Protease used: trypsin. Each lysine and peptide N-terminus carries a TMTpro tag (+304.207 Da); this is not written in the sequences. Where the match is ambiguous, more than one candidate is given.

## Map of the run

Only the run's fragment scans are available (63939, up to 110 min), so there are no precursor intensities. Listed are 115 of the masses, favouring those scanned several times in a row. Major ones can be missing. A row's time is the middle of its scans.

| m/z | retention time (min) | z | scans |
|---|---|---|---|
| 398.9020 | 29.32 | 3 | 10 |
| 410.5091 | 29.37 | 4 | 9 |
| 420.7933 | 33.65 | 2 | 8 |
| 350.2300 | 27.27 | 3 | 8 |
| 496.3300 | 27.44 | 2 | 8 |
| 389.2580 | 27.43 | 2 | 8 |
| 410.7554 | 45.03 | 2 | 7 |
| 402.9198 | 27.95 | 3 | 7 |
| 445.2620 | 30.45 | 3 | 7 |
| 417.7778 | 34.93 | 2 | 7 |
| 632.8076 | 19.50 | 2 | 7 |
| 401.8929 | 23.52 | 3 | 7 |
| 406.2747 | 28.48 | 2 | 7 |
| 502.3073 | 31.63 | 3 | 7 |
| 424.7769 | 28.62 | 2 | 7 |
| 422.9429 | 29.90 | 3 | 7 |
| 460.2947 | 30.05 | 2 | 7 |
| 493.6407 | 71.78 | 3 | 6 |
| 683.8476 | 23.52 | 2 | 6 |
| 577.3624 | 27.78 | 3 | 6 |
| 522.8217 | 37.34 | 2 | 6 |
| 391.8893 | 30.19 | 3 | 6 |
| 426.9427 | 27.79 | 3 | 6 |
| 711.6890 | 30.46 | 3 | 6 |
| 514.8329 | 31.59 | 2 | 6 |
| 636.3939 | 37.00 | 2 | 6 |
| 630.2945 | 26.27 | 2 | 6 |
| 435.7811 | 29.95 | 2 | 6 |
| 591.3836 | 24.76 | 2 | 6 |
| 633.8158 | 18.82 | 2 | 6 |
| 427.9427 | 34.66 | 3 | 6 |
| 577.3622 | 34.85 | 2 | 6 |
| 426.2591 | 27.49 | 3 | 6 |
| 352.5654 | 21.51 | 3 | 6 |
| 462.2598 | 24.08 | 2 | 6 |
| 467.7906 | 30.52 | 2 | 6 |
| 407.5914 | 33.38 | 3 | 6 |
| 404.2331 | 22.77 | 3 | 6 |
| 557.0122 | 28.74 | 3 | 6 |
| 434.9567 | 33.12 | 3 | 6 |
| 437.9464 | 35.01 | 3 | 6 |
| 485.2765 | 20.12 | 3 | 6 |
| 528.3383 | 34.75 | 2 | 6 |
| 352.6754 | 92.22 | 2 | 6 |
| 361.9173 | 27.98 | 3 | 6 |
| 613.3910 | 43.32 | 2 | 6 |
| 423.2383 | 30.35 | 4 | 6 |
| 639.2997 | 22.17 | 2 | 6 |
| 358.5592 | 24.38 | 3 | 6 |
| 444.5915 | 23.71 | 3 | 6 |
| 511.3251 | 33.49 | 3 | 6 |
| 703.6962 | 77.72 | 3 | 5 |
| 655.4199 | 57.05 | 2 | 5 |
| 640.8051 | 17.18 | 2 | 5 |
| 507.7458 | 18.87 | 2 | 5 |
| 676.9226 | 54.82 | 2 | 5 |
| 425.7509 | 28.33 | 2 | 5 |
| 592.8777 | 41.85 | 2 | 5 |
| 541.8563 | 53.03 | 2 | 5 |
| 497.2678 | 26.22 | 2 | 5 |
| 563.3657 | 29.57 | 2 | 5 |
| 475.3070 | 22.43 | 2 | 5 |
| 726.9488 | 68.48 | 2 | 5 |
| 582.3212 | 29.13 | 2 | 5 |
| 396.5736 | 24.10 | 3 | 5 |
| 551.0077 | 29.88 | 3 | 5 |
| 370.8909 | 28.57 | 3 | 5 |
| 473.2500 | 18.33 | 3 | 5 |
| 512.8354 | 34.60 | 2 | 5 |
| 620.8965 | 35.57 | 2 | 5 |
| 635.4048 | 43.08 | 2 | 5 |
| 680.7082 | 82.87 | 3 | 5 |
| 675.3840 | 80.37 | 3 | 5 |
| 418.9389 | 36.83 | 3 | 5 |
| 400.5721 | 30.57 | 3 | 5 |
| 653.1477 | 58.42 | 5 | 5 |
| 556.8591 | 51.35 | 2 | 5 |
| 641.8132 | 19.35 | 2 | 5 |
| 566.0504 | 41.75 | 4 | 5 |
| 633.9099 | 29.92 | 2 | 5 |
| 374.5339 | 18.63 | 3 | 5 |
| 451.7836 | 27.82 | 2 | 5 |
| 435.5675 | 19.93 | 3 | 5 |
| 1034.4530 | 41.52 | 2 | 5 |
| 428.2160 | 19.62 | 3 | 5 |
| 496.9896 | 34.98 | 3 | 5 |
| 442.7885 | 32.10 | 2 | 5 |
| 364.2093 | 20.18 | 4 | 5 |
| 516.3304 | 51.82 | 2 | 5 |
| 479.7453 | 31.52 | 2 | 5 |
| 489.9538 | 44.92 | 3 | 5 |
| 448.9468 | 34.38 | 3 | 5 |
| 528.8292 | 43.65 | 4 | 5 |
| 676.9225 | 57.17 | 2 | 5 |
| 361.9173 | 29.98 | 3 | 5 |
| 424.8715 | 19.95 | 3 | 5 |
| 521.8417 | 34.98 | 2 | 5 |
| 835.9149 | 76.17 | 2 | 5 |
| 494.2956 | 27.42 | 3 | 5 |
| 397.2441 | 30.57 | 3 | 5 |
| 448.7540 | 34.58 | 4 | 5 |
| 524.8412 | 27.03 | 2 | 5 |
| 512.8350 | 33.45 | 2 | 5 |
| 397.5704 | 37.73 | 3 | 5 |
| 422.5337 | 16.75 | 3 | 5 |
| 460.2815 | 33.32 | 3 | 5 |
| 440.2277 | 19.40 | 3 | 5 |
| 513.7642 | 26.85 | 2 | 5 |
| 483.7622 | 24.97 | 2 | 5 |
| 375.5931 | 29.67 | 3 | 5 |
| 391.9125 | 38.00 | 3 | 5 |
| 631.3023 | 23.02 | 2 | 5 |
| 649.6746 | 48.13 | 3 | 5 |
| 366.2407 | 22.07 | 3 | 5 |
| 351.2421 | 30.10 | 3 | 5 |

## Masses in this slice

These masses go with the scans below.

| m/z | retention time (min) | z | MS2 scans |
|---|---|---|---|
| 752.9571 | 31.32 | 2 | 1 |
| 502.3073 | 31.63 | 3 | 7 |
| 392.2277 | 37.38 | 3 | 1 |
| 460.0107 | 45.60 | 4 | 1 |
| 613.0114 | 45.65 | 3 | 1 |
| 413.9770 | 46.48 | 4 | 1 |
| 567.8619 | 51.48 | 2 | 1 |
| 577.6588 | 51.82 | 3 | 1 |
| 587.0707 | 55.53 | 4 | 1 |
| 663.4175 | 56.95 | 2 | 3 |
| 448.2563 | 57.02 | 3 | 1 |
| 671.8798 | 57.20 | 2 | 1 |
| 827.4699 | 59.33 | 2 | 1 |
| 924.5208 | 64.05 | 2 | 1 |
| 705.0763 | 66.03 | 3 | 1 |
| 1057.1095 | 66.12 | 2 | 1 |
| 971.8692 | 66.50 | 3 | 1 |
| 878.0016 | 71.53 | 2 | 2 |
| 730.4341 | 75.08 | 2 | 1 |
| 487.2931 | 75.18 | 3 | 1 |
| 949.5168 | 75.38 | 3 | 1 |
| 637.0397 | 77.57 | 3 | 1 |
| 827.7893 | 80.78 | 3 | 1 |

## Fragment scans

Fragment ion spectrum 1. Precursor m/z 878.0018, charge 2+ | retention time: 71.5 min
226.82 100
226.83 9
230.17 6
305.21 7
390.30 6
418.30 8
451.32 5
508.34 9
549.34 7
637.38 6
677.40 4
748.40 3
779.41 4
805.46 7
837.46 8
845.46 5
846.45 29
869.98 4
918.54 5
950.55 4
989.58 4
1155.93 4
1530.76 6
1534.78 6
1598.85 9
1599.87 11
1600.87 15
Proposed peptide: IMQQLAEEGK
Confidence: 99%
Peak identities:
451.32	y1+
508.34	y2+
637.38	y3+
837.46	y5+
950.55	y6+
418.30	b1+
549.34	b2+
677.40	b3+
805.46	b4+
918.54	b5+
989.58	b6+
390.30	a1+
305.21	cleaved tag

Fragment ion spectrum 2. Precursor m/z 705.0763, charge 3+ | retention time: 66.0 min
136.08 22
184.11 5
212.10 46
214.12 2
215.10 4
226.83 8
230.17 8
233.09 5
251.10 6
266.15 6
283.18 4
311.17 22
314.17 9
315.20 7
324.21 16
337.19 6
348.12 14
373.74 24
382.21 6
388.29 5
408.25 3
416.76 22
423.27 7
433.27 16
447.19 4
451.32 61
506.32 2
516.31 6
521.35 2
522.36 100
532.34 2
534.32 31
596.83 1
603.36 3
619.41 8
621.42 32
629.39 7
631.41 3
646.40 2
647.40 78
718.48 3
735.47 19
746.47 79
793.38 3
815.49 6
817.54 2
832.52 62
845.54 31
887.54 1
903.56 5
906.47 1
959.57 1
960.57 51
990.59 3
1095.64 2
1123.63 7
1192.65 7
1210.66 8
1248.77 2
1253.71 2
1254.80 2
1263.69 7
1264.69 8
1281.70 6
Proposed peptide: QTIVVDYSAPNVAK
Confidence: 99%
Peak identities:
451.32	y1+
522.36	y2+
621.42	y3+
735.47	y4+
832.52	y5+
416.76	y5++
903.56	y6+
990.59	y7+
433.27	b1+
534.32	b2+
647.40	b3+
746.47	b4+
845.54	b5+
960.57	b6+
1123.63	b7+
1210.66	b8+
1281.70	b9+
815.49	y5-NH3+
408.25	y5-NH3++
516.31	b2-H2O+
629.39	b3-H2O+
1192.65	b8-H2O+
1263.69	b9-H2O+
506.32	a2+
619.41	a3+
718.48	a4+
817.54	a5+
1095.64	a7+
1253.71	a9+
184.11	internal PN-CO
212.10	internal PN
214.12	internal NV
215.10	internal VD
233.09	internal YS-H2O
251.10	internal YS
311.17	internal PNV
314.17	internal VVD
382.21	internal APNV
136.08	imm. Y
1264.69	b9-H2O+ iso1

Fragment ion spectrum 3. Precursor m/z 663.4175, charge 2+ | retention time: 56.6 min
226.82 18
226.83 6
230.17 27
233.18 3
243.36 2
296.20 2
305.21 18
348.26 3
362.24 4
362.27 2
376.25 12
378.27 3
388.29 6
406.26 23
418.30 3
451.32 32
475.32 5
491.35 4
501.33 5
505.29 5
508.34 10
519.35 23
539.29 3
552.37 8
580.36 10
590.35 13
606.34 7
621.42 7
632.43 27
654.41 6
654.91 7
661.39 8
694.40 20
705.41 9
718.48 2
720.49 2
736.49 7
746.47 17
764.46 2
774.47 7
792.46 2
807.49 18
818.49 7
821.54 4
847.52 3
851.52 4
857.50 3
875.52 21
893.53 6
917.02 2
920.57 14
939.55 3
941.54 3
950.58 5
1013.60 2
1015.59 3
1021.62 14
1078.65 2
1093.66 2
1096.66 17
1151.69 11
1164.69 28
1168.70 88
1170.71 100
Proposed peptide: AETVLGK
Confidence: 90%
Peak identities:
451.32	y1+
508.34	y2+
621.42	y3+
720.49	y4+
821.54	y5+
950.58	y6+
376.25	b1+
505.29	b2+
606.34	b3+
705.41	b4+
818.49	b5+
875.52	b6+
857.50	b6-H2O+
348.26	a1+
847.52	a6+
654.41	prec-H2O++
654.91	prec-NH3++
305.21	cleaved tag

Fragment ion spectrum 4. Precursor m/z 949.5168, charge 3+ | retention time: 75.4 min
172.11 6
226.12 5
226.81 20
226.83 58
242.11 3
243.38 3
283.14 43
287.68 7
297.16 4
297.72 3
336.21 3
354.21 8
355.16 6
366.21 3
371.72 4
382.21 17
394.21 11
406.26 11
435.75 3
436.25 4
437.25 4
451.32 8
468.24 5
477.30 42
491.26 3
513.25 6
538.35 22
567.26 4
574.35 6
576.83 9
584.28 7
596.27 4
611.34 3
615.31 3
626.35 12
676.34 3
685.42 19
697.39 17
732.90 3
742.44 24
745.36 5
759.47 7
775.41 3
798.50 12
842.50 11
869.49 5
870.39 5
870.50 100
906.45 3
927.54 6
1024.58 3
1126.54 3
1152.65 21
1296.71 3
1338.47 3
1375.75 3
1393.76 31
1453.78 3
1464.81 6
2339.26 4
Proposed peptide: TAPPAQPGQVMAPGSPQELFSK
Confidence: 99%
Peak identities:
451.32	y1+
538.35	y2+
685.42	y3+
798.50	y4+
927.54	y5+
576.83	y7++
1296.71	y9+
1393.76	y10+
697.39	y10++
1464.81	y11+
732.90	y11++
406.26	b1+
477.30	b2+
574.35	b3+
742.44	b5+
870.50	b6+
1024.58	b8+
1453.78	b12+
611.34	y8-H2O++
1375.75	y10-H2O+
842.50	a6+
226.12	internal QP
242.11	internal PGS
283.14	internal QPG
297.16	internal PAQ
355.16	internal PQE
382.21	internal PGQV
394.21	internal PPAQ
468.24	internal PQEL
491.26	internal PPAQP
513.25	internal PGQVM
584.28	internal PGQVMA
596.27	internal PGSPQE
615.31	internal PQELF

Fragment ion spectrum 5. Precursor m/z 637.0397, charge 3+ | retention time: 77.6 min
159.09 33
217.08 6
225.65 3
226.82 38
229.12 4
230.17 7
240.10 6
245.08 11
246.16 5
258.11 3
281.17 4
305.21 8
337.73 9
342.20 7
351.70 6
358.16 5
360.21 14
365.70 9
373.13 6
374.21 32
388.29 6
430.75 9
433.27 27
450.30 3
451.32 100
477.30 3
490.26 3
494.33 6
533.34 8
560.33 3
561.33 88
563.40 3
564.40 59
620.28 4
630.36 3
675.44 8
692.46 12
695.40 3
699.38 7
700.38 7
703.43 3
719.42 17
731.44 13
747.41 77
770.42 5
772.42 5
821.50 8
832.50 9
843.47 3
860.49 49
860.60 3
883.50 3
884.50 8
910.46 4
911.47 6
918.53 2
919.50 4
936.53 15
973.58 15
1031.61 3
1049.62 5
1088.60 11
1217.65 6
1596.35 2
Proposed peptide: QQWLLDEQLK
Confidence: 99%
Peak identities:
451.32	y1+
564.40	y2+
692.46	y3+
821.50	y4+
936.53	y5+
1049.62	y6+
433.27	b1+
561.33	b2+
747.41	b3+
860.49	b4+
973.58	b5+
1088.60	b6+
1217.65	b7+
675.44	y3-NH3+
919.50	y5-NH3+
1031.61	y6-H2O+
843.47	b4-NH3+
533.34	a2+
719.42	a3+
832.50	a4+
217.08	internal DE-CO
229.12	internal LD
240.10	internal EQ-H2O
245.08	internal DE
258.11	internal EQ
342.20	internal LLD
358.16	internal LDE
373.13	internal DEQ
159.09	imm. W
305.21	cleaved tag

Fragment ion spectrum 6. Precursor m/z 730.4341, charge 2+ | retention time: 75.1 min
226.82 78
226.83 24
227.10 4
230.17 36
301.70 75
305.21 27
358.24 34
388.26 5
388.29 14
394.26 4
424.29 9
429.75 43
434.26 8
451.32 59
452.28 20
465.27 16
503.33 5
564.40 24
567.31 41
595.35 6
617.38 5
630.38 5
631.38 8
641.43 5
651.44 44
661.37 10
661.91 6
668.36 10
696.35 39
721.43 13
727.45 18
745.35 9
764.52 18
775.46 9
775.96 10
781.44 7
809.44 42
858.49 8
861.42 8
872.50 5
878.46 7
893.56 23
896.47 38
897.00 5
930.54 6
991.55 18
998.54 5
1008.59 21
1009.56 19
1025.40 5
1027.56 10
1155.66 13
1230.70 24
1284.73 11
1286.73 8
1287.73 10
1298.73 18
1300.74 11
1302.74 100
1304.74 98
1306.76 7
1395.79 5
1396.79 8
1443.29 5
Proposed peptide: FDELSLK
Confidence: 99%
Peak identities:
451.32	y1+
564.40	y2+
651.44	y3+
764.52	y4+
893.56	y5+
1008.59	y6+
452.28	b1+
567.31	b2+
696.35	b3+
809.44	b4+
896.47	b5+
1009.56	b6+
878.46	b5-H2O+
991.55	b6-H2O+
424.29	a1+
668.36	a3+
781.44	a4+
721.43	prec-H2O++
305.21	cleaved tag

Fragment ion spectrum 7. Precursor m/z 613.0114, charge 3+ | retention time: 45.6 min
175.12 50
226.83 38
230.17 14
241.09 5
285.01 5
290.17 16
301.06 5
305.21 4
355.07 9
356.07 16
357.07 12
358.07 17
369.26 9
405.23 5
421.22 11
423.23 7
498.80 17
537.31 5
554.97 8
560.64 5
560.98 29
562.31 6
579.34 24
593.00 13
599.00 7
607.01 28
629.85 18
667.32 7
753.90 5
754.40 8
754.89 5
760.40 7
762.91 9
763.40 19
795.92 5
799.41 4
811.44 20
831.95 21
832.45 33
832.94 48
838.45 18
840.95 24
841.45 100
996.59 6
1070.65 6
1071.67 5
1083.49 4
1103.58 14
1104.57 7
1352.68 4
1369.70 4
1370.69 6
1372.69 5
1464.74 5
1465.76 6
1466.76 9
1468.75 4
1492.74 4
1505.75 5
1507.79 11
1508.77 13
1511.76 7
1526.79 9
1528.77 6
Proposed peptide: KSGDFDTFRR
Confidence: 98%
Peak identities:
175.12	y1+
579.34	y4+
290.17	y4++
421.22	y6++
369.26	b1++
996.59	b4+
498.80	b4++
629.85	b6++
753.90	b8++
831.95	b9++
562.31	y4-NH3+
1083.49	y9-NH3+
607.01	prec-H2O+++
405.23	internal TFR
305.21	cleaved tag
754.40	b8++ iso1

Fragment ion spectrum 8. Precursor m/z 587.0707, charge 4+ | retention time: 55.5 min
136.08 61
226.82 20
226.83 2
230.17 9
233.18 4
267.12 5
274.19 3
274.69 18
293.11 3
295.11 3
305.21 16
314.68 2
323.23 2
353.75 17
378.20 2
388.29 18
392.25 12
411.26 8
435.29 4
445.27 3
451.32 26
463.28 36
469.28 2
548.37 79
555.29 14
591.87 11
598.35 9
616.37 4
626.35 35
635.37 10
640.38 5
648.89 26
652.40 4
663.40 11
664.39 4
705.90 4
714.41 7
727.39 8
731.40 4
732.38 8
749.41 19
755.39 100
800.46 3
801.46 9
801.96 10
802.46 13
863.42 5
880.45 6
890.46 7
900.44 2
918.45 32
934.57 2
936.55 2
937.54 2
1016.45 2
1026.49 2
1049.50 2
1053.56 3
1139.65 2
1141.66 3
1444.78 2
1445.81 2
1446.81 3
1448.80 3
Proposed peptide: SAYEYMNSKDPK
Confidence: 99%
Peak identities:
451.32	y1+
548.37	y2+
274.69	y2++
663.40	y3+
591.87	y5++
648.89	y6++
714.41	y7++
392.25	b1+
463.28	b2+
626.35	b3+
755.39	b4+
918.45	b5+
1049.50	b6+
640.38	y6-NH3++
705.90	y7-NH3++
445.27	b2-H2O+
900.44	b5-H2O+
435.29	a2+
598.35	a3+
727.39	a4+
890.46	a5+
267.12	internal YM-CO
293.11	internal YE
295.11	internal YM
635.37	internal SKD
749.41	internal NSKD
136.08	imm. Y
305.21	cleaved tag

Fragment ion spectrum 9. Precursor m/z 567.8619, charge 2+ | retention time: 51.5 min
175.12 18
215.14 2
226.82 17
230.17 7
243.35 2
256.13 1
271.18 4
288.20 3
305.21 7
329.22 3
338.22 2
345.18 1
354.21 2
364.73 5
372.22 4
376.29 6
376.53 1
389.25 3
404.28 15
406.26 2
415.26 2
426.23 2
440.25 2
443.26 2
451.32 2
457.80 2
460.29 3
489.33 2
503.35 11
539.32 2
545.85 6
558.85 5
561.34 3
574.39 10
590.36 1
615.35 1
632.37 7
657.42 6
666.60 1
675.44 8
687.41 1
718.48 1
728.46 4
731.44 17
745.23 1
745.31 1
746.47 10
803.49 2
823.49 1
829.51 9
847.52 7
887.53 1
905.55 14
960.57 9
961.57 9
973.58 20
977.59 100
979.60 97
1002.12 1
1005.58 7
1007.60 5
Proposed peptide: VVATATLR
Confidence: 99%
Peak identities:
175.12	y1+
288.20	y2+
389.25	y3+
460.29	y4+
561.34	y5+
632.37	y6+
731.44	y7+
404.28	b1+
503.35	b2+
574.39	b3+
675.44	b4+
746.47	b5+
847.52	b6+
271.18	y2-NH3+
372.22	y3-NH3+
443.26	y4-NH3+
615.35	y6-NH3+
657.42	b4-H2O+
728.46	b5-H2O+
829.51	b6-H2O+
376.29	a1+
718.48	a5+
558.85	prec-H2O++
345.18	internal ATAT
305.21	cleaved tag

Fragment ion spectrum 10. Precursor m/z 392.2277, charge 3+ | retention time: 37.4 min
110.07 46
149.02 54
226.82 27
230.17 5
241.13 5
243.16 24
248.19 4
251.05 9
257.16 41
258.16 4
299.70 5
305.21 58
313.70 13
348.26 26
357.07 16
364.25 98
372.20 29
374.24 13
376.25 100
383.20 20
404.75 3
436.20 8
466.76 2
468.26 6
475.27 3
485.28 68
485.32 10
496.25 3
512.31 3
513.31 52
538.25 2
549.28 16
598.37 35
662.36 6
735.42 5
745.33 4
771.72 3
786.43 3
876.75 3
Proposed peptide: AHLLNM[+15.9949]R
Confidence: 95%
Peak identities:
436.20	y3+
549.28	y4+
662.36	y5+
376.25	b1+
513.31	b2+
257.16	b2++
313.70	b3++
258.16	y2-CH4SO+
372.20	y3-CH4SO+
485.28	y4-CH4SO+
598.37	y5-CH4SO+
735.42	y6-CH4SO+
348.26	a1+
485.32	a2+
110.07	imm. H
305.21	cleaved tag

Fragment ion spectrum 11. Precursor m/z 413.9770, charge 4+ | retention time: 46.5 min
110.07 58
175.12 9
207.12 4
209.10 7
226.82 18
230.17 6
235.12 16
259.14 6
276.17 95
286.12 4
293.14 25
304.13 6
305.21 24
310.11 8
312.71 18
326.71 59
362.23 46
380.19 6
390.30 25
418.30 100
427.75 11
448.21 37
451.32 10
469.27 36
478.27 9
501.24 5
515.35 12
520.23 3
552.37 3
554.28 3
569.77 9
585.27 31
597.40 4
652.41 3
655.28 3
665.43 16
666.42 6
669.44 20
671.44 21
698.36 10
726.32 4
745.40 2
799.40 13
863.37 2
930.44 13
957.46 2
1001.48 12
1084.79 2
Proposed peptide: IPHAMTLHGDTR
Confidence: 99%
Peak identities:
175.12	y1+
276.17	y2+
448.21	y4+
585.27	y5+
293.14	y5++
698.36	y6+
799.40	y7+
930.44	y8+
1001.48	y9+
501.24	y9++
569.77	y10++
380.19	y10+++
418.30	b1+
515.35	b2+
652.41	b3+
326.71	b3++
362.23	b4++
427.75	b5++
478.27	b6++
259.14	y2-NH3+
469.27	b6-H2O++
390.30	a1+
207.12	internal PH-CO
209.10	internal HA
235.12	internal PH
286.12	internal AMT-H2O
304.13	internal AMT
310.11	internal HGD
110.07	imm. H
305.21	cleaved tag

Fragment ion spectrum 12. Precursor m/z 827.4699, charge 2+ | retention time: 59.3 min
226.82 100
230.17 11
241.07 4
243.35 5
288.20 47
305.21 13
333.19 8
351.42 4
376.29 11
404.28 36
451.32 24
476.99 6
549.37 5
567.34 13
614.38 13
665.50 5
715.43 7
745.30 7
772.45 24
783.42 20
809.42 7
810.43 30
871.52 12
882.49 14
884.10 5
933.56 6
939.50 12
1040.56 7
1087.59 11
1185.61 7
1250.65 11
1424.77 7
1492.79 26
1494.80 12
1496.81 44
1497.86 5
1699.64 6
Proposed peptide: VYSEVGTYK
Confidence: 99%
Peak identities:
451.32	y1+
614.38	y2+
715.43	y3+
772.45	y4+
871.52	y5+
1087.59	y7+
1250.65	y8+
404.28	b1+
567.34	b2+
783.42	b4+
882.49	b5+
939.50	b6+
1040.56	b7+
1185.61	b8-H2O+
376.29	a1+
305.21	cleaved tag

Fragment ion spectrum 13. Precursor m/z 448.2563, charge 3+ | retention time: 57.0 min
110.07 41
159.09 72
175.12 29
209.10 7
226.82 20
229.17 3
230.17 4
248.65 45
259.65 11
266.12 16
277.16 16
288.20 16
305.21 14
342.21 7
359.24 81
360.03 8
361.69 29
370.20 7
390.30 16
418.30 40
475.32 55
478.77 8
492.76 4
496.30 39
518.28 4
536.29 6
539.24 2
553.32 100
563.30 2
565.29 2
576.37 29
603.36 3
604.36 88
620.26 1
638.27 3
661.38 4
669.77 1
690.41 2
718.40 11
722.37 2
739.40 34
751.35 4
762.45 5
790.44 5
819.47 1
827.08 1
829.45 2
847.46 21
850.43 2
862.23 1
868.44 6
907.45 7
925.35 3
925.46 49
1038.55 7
Proposed peptide: IGEWGHAIR
Confidence: 99%
Peak identities:
175.12	y1+
288.20	y2+
359.24	y3+
496.30	y4+
248.65	y4++
553.32	y5+
277.16	y5++
739.40	y6+
370.20	y6++
868.44	y7+
925.46	y8+
418.30	b1+
475.32	b2+
604.36	b3+
790.44	b4+
847.46	b5+
492.76	b6++
342.21	y3-NH3+
536.29	y5-NH3+
722.37	y6-NH3+
361.69	y6-NH3++
850.43	y7-H2O+
907.45	y8-H2O+
829.45	b5-H2O+
390.30	a1+
576.37	a3+
762.45	a4+
819.47	a5+
209.10	internal HA
266.12	internal GHA
110.07	imm. H
159.09	imm. W
305.21	cleaved tag

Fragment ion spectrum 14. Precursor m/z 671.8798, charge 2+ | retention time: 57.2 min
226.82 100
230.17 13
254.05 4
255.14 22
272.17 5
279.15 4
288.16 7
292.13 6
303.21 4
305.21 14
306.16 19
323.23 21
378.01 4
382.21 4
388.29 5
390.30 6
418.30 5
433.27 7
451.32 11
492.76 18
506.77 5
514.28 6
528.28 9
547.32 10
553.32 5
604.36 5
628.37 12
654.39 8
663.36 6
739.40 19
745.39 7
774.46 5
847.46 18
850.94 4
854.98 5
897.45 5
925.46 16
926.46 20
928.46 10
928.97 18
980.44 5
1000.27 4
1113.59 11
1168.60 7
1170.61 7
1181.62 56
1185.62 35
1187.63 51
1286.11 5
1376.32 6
The same neutral mass as scan 13, at another charge and at about the same time. Shared peaks include that scan's b1+, b3+, b5+, b6++, y5+, y6+ and y8+.
Proposed peptide: IGEWGHAIR
Confidence: 99%
Peak identities:
553.32	y5+
739.40	y6+
925.46	y8+
418.30	b1+
604.36	b3+
847.46	b5+
492.76	b6++
528.28	b7++
390.30	a1+
663.36	prec-NH3++
305.21	cleaved tag

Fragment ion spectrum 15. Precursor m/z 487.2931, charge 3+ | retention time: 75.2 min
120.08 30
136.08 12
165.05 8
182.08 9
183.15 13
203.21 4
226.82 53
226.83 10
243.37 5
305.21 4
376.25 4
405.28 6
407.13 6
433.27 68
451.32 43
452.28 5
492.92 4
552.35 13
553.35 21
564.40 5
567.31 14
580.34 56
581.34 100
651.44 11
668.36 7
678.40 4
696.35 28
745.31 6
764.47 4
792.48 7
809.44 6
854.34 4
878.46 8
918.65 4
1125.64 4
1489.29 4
The same neutral mass as scan 6, at another charge and at about the same time. The peaks in common include scan 6's b1+, b2+, b3+, b4+, y1+, y2+ and y3+.
Proposed peptide: FDELSLK
Confidence: 99%
Peak identities:
451.32	y1+
564.40	y2+
651.44	y3+
452.28	b1+
567.31	b2+
696.35	b3+
809.44	b4+
878.46	b5-H2O+
668.36	a3+
120.08	imm. F
305.21	cleaved tag

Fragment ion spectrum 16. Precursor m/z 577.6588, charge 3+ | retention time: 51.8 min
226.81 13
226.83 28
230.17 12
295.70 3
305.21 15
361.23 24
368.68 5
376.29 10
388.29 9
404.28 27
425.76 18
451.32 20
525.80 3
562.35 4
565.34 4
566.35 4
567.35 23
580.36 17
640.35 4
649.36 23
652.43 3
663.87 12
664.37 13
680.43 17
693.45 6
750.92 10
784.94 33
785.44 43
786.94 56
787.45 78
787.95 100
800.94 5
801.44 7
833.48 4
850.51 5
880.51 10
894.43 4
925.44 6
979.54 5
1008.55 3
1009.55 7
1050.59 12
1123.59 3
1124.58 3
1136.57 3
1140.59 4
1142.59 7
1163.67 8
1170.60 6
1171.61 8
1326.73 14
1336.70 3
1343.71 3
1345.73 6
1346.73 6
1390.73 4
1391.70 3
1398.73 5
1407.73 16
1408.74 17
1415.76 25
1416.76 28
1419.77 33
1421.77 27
Proposed peptide: M[+15.9949]NTSGNLIEK
Confidence: 90%
Peak identities:
451.32	y1+
580.36	y2+
693.45	y3+
925.44	b6+
562.35	y2-H2O+
305.21	cleaved tag
Probably mixed in: VYLAEEGGRK/3 at m/z 577.34, with b2+ 567.35, b3+ 680.43, y5+ 850.51, b5+ 880.51, y6+ 979.54, b6+ 1009.55, y7+ 1050.59, b8+ 1123.59, y8+ 1163.67, y9+ 1326.73

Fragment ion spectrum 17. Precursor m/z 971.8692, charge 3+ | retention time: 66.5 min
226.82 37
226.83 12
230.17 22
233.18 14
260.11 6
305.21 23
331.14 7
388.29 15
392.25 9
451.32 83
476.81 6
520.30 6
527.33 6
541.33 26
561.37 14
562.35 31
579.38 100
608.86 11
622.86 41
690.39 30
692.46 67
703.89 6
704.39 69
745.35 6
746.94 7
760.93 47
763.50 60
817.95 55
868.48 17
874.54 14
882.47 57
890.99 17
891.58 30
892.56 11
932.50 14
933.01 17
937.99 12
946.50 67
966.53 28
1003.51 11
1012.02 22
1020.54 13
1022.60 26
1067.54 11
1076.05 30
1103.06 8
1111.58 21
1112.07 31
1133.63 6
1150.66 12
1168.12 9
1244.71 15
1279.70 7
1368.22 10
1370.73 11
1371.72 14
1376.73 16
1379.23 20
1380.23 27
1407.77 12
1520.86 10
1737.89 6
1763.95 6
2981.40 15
Proposed peptide: SQKEYYLNEQMQAIQK
Confidence: 99%
Peak identities:
451.32	y1+
579.38	y2+
692.46	y3+
763.50	y4+
1022.60	y6+
1150.66	y7+
1279.70	y8+
392.25	b1+
520.30	b2+
476.81	b3++
541.33	b4++
1244.71	b5+
622.86	b5++
1407.77	b6+
704.39	b6++
1520.86	b7+
760.93	b7++
817.95	b8++
1763.95	b9+
882.47	b9++
946.50	b10++
1012.02	b11++
1076.05	b12++
1111.58	b13++
1168.12	b14++
561.37	y2-H2O+
562.35	y2-NH3+
1133.63	y7-NH3+
937.99	b10-NH3++
1003.51	b11-NH3++
1067.54	b12-NH3++
1103.06	b13-NH3++
260.11	internal QM
331.14	internal MQA
305.21	cleaved tag
1112.07	b13++ iso1

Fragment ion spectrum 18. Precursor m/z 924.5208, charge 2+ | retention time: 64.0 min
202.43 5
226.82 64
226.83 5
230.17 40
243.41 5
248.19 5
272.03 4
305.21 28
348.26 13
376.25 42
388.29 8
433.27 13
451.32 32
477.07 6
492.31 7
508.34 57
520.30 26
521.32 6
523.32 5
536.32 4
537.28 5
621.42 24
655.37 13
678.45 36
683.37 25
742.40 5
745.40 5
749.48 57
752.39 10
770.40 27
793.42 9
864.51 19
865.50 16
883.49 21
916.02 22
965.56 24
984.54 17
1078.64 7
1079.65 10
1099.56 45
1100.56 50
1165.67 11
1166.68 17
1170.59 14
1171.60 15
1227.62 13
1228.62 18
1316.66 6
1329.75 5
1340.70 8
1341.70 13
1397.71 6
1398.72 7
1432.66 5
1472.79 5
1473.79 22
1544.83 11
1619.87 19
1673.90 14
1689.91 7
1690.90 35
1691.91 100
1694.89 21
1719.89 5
Proposed peptide: AGSYSLTDAGLGK
Confidence: 99%
Peak identities:
451.32	y1+
508.34	y2+
621.42	y3+
678.45	y4+
749.48	y5+
864.51	y6+
965.56	y7+
1078.64	y8+
1165.67	y9+
1472.79	y12+
376.25	b1+
433.27	b2+
520.30	b3+
683.37	b4+
770.40	b5+
883.49	b6+
984.54	b7+
1099.56	b8+
1170.59	b9+
1227.62	b10+
1340.70	b11+
1397.71	b12+
752.39	b5-H2O+
348.26	a1+
492.31	a3+
655.37	a4+
742.40	a5+
305.21	cleaved tag
1079.65	y8+ iso1
1100.56	b8+ iso1
1171.60	b9+ iso1
1228.62	b10+ iso1
1398.72	b12+ iso1

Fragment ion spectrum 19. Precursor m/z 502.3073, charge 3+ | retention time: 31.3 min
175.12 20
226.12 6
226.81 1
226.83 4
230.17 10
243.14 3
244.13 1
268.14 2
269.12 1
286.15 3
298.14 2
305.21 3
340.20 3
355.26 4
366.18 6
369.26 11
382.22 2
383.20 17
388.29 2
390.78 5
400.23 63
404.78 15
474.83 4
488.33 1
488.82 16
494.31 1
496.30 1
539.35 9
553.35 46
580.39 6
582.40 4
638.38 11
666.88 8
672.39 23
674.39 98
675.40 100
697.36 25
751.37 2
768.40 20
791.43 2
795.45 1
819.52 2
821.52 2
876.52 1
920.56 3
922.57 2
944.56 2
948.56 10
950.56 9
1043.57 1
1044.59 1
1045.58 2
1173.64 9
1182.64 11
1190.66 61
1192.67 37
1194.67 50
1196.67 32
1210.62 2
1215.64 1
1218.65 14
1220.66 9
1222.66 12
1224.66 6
Proposed peptide: KAPAEPQR
Confidence: 99%
Peak identities:
175.12	y1+
400.23	y3+
697.36	y6+
768.40	y7+
369.26	b1++
404.78	b2++
488.82	b4++
553.35	b5++
286.15	y2-NH3+
382.22	y3-H2O+
383.20	y3-NH3+
751.37	y7-NH3+
496.30	prec-H2O+++
298.14	internal PAE
305.21	cleaved tag

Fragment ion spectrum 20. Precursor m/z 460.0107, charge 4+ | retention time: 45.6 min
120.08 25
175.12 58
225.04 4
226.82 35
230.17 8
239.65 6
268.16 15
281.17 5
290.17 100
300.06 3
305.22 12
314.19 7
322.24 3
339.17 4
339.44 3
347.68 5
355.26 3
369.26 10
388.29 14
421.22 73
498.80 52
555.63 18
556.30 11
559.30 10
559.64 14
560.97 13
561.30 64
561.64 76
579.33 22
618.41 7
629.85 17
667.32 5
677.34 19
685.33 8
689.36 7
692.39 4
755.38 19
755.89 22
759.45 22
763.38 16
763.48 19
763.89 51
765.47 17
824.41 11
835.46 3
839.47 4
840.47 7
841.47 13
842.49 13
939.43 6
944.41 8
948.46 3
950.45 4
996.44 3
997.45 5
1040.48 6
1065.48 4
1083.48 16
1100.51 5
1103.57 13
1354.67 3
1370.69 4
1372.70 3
Same neutral mass as scan 7, in a different charge state and at about the same time. Shared peaks include scan 7's b1++, b4++, b6++, y1+, y4+, y4++ and y6++.
Proposed peptide: KSGDFDTFRR
Confidence: 99%
Peak identities:
175.12	y1+
239.65	y3++
579.33	y4+
290.17	y4++
347.68	y5++
421.22	y6++
1100.51	y9+
369.26	b1++
498.80	b4++
629.85	b6++
314.19	y2-NH3+
281.17	y4-H2O++
677.34	y5-NH3+
339.17	y5-NH3++
824.41	y6-NH3+
939.43	y7-NH3+
996.44	y8-NH3+
1083.48	y9-NH3+
120.08	imm. F
305.22	cleaved tag

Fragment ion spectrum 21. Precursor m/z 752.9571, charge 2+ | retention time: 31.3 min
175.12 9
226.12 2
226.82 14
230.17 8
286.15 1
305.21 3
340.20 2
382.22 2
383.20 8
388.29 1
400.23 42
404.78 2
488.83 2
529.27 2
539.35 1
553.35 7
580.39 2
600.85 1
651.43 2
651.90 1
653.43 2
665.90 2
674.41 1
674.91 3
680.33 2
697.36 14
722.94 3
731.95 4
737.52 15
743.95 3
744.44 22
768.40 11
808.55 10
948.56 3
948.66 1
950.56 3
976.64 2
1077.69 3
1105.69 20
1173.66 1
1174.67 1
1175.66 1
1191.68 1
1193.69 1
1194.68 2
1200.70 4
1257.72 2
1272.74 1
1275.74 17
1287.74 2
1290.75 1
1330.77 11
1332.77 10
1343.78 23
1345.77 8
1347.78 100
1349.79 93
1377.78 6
Same neutral mass as scan 19, in a different charge state and at about the same time. Shared peaks include that scan's b4++, b5++, y1+, y3+, y6+ and y7+.
Proposed peptide: KAPAEPQR
Confidence: 98%
Peak identities:
175.12	y1+
400.23	y3+
529.27	y4+
697.36	y6+
768.40	y7+
737.52	b1+
808.55	b2+
976.64	b4+
488.83	b4++
1105.69	b5+
553.35	b5++
665.90	b7++
286.15	y2-NH3+
382.22	y3-H2O+
383.20	y3-NH3+
680.33	y6-NH3+
1077.69	a5+
743.95	prec-H2O++
744.44	prec-NH3++
305.21	cleaved tag

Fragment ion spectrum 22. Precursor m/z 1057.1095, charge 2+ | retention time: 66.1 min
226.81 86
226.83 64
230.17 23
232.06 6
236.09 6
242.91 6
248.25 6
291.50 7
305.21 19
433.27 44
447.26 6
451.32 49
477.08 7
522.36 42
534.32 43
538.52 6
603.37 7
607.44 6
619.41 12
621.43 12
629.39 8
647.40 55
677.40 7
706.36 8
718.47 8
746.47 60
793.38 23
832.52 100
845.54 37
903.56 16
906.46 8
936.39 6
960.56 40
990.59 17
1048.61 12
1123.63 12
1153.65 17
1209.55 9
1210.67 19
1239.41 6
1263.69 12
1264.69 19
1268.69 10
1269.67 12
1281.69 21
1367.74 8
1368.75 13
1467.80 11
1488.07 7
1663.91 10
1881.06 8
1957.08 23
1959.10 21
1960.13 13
Same neutral mass as scan 2, in a different charge state and at about the same time. Recurring here: scan 2's b8+, b9+, y1+, y2+, y3+, y5+, y6+ and y7+.
Proposed peptide: QTIVVDYSAPNVAK
Confidence: 99%
Peak identities:
451.32	y1+
522.36	y2+
621.43	y3+
832.52	y5+
903.56	y6+
990.59	y7+
1153.65	y8+
1268.69	y9+
1367.74	y10+
433.27	b1+
534.32	b2+
647.40	b3+
746.47	b4+
845.54	b5+
960.56	b6+
1123.63	b7+
1210.67	b8+
1281.69	b9+
1663.91	y13-NH3+
629.39	b3-H2O+
1263.69	b9-H2O+
619.41	a3+
718.47	a4+
305.21	cleaved tag
1368.75	y10+ iso1

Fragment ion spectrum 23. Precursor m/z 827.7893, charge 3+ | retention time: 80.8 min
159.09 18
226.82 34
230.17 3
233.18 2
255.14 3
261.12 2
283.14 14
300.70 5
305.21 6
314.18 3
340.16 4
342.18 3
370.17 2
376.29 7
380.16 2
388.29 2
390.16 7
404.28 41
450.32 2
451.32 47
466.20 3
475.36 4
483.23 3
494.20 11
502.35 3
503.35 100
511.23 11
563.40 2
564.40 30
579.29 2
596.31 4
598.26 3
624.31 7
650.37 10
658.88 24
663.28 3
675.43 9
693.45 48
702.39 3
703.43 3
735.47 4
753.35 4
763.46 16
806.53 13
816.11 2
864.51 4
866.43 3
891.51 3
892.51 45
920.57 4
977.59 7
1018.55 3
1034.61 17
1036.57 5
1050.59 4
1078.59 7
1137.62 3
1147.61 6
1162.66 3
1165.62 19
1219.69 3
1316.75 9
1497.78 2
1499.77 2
Proposed peptide: VVPYEWSPGQGGNIEIK
Confidence: 99%
Peak identities:
451.32	y1+
564.40	y2+
693.45	y3+
806.53	y4+
920.57	y5+
977.59	y6+
1034.61	y7+
1219.69	y9+
1316.75	y10+
658.88	y10++
702.39	y11++
404.28	b1+
503.35	b2+
763.46	b4+
892.51	b5+
1078.59	b6+
1165.62	b7+
675.43	y3-H2O+
650.37	y10-NH3++
1147.61	b7-H2O+
376.29	a1+
475.36	a2+
735.47	a4+
864.51	a5+
1050.59	a6+
1137.62	a7+
261.12	internal PY
283.14	internal PGQ
340.16	internal PGQG
342.18	internal GGNI
370.17	internal SPGQ
390.16	internal PYE
511.23	internal PGQGGN
663.28	internal PYEWS
159.09	imm. W
305.21	cleaved tag

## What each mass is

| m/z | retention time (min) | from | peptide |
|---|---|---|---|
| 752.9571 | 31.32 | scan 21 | KAPAEPQR |
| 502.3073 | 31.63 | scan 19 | KAPAEPQR |
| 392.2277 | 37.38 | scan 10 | AHLLNM[+15.9949]R |
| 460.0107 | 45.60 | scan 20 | KSGDFDTFRR |
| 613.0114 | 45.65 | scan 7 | KSGDFDTFRR |
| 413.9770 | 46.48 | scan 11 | IPHAMTLHGDTR |
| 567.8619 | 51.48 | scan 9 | VVATATLR |
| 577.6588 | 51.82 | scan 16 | M[+15.9949]NTSGNLIEK |
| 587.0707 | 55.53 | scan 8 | SAYEYMNSKDPK |
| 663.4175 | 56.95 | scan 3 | AETVLGK |
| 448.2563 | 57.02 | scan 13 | IGEWGHAIR |
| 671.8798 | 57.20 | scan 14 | IGEWGHAIR |
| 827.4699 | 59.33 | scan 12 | VYSEVGTYK |
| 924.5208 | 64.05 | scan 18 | AGSYSLTDAGLGK |
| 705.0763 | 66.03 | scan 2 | QTIVVDYSAPNVAK |
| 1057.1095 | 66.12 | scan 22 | QTIVVDYSAPNVAK |
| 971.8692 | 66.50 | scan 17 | SQKEYYLNEQMQAIQK |
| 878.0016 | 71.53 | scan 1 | IMQQLAEEGK |
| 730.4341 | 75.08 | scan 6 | FDELSLK |
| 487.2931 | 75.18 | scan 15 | FDELSLK |
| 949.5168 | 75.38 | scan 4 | TAPPAQPGQVMAPGSPQELFSK |
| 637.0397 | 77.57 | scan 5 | QQWLLDEQLK |
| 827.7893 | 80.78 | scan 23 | VVPYEWSPGQGGNIEIK |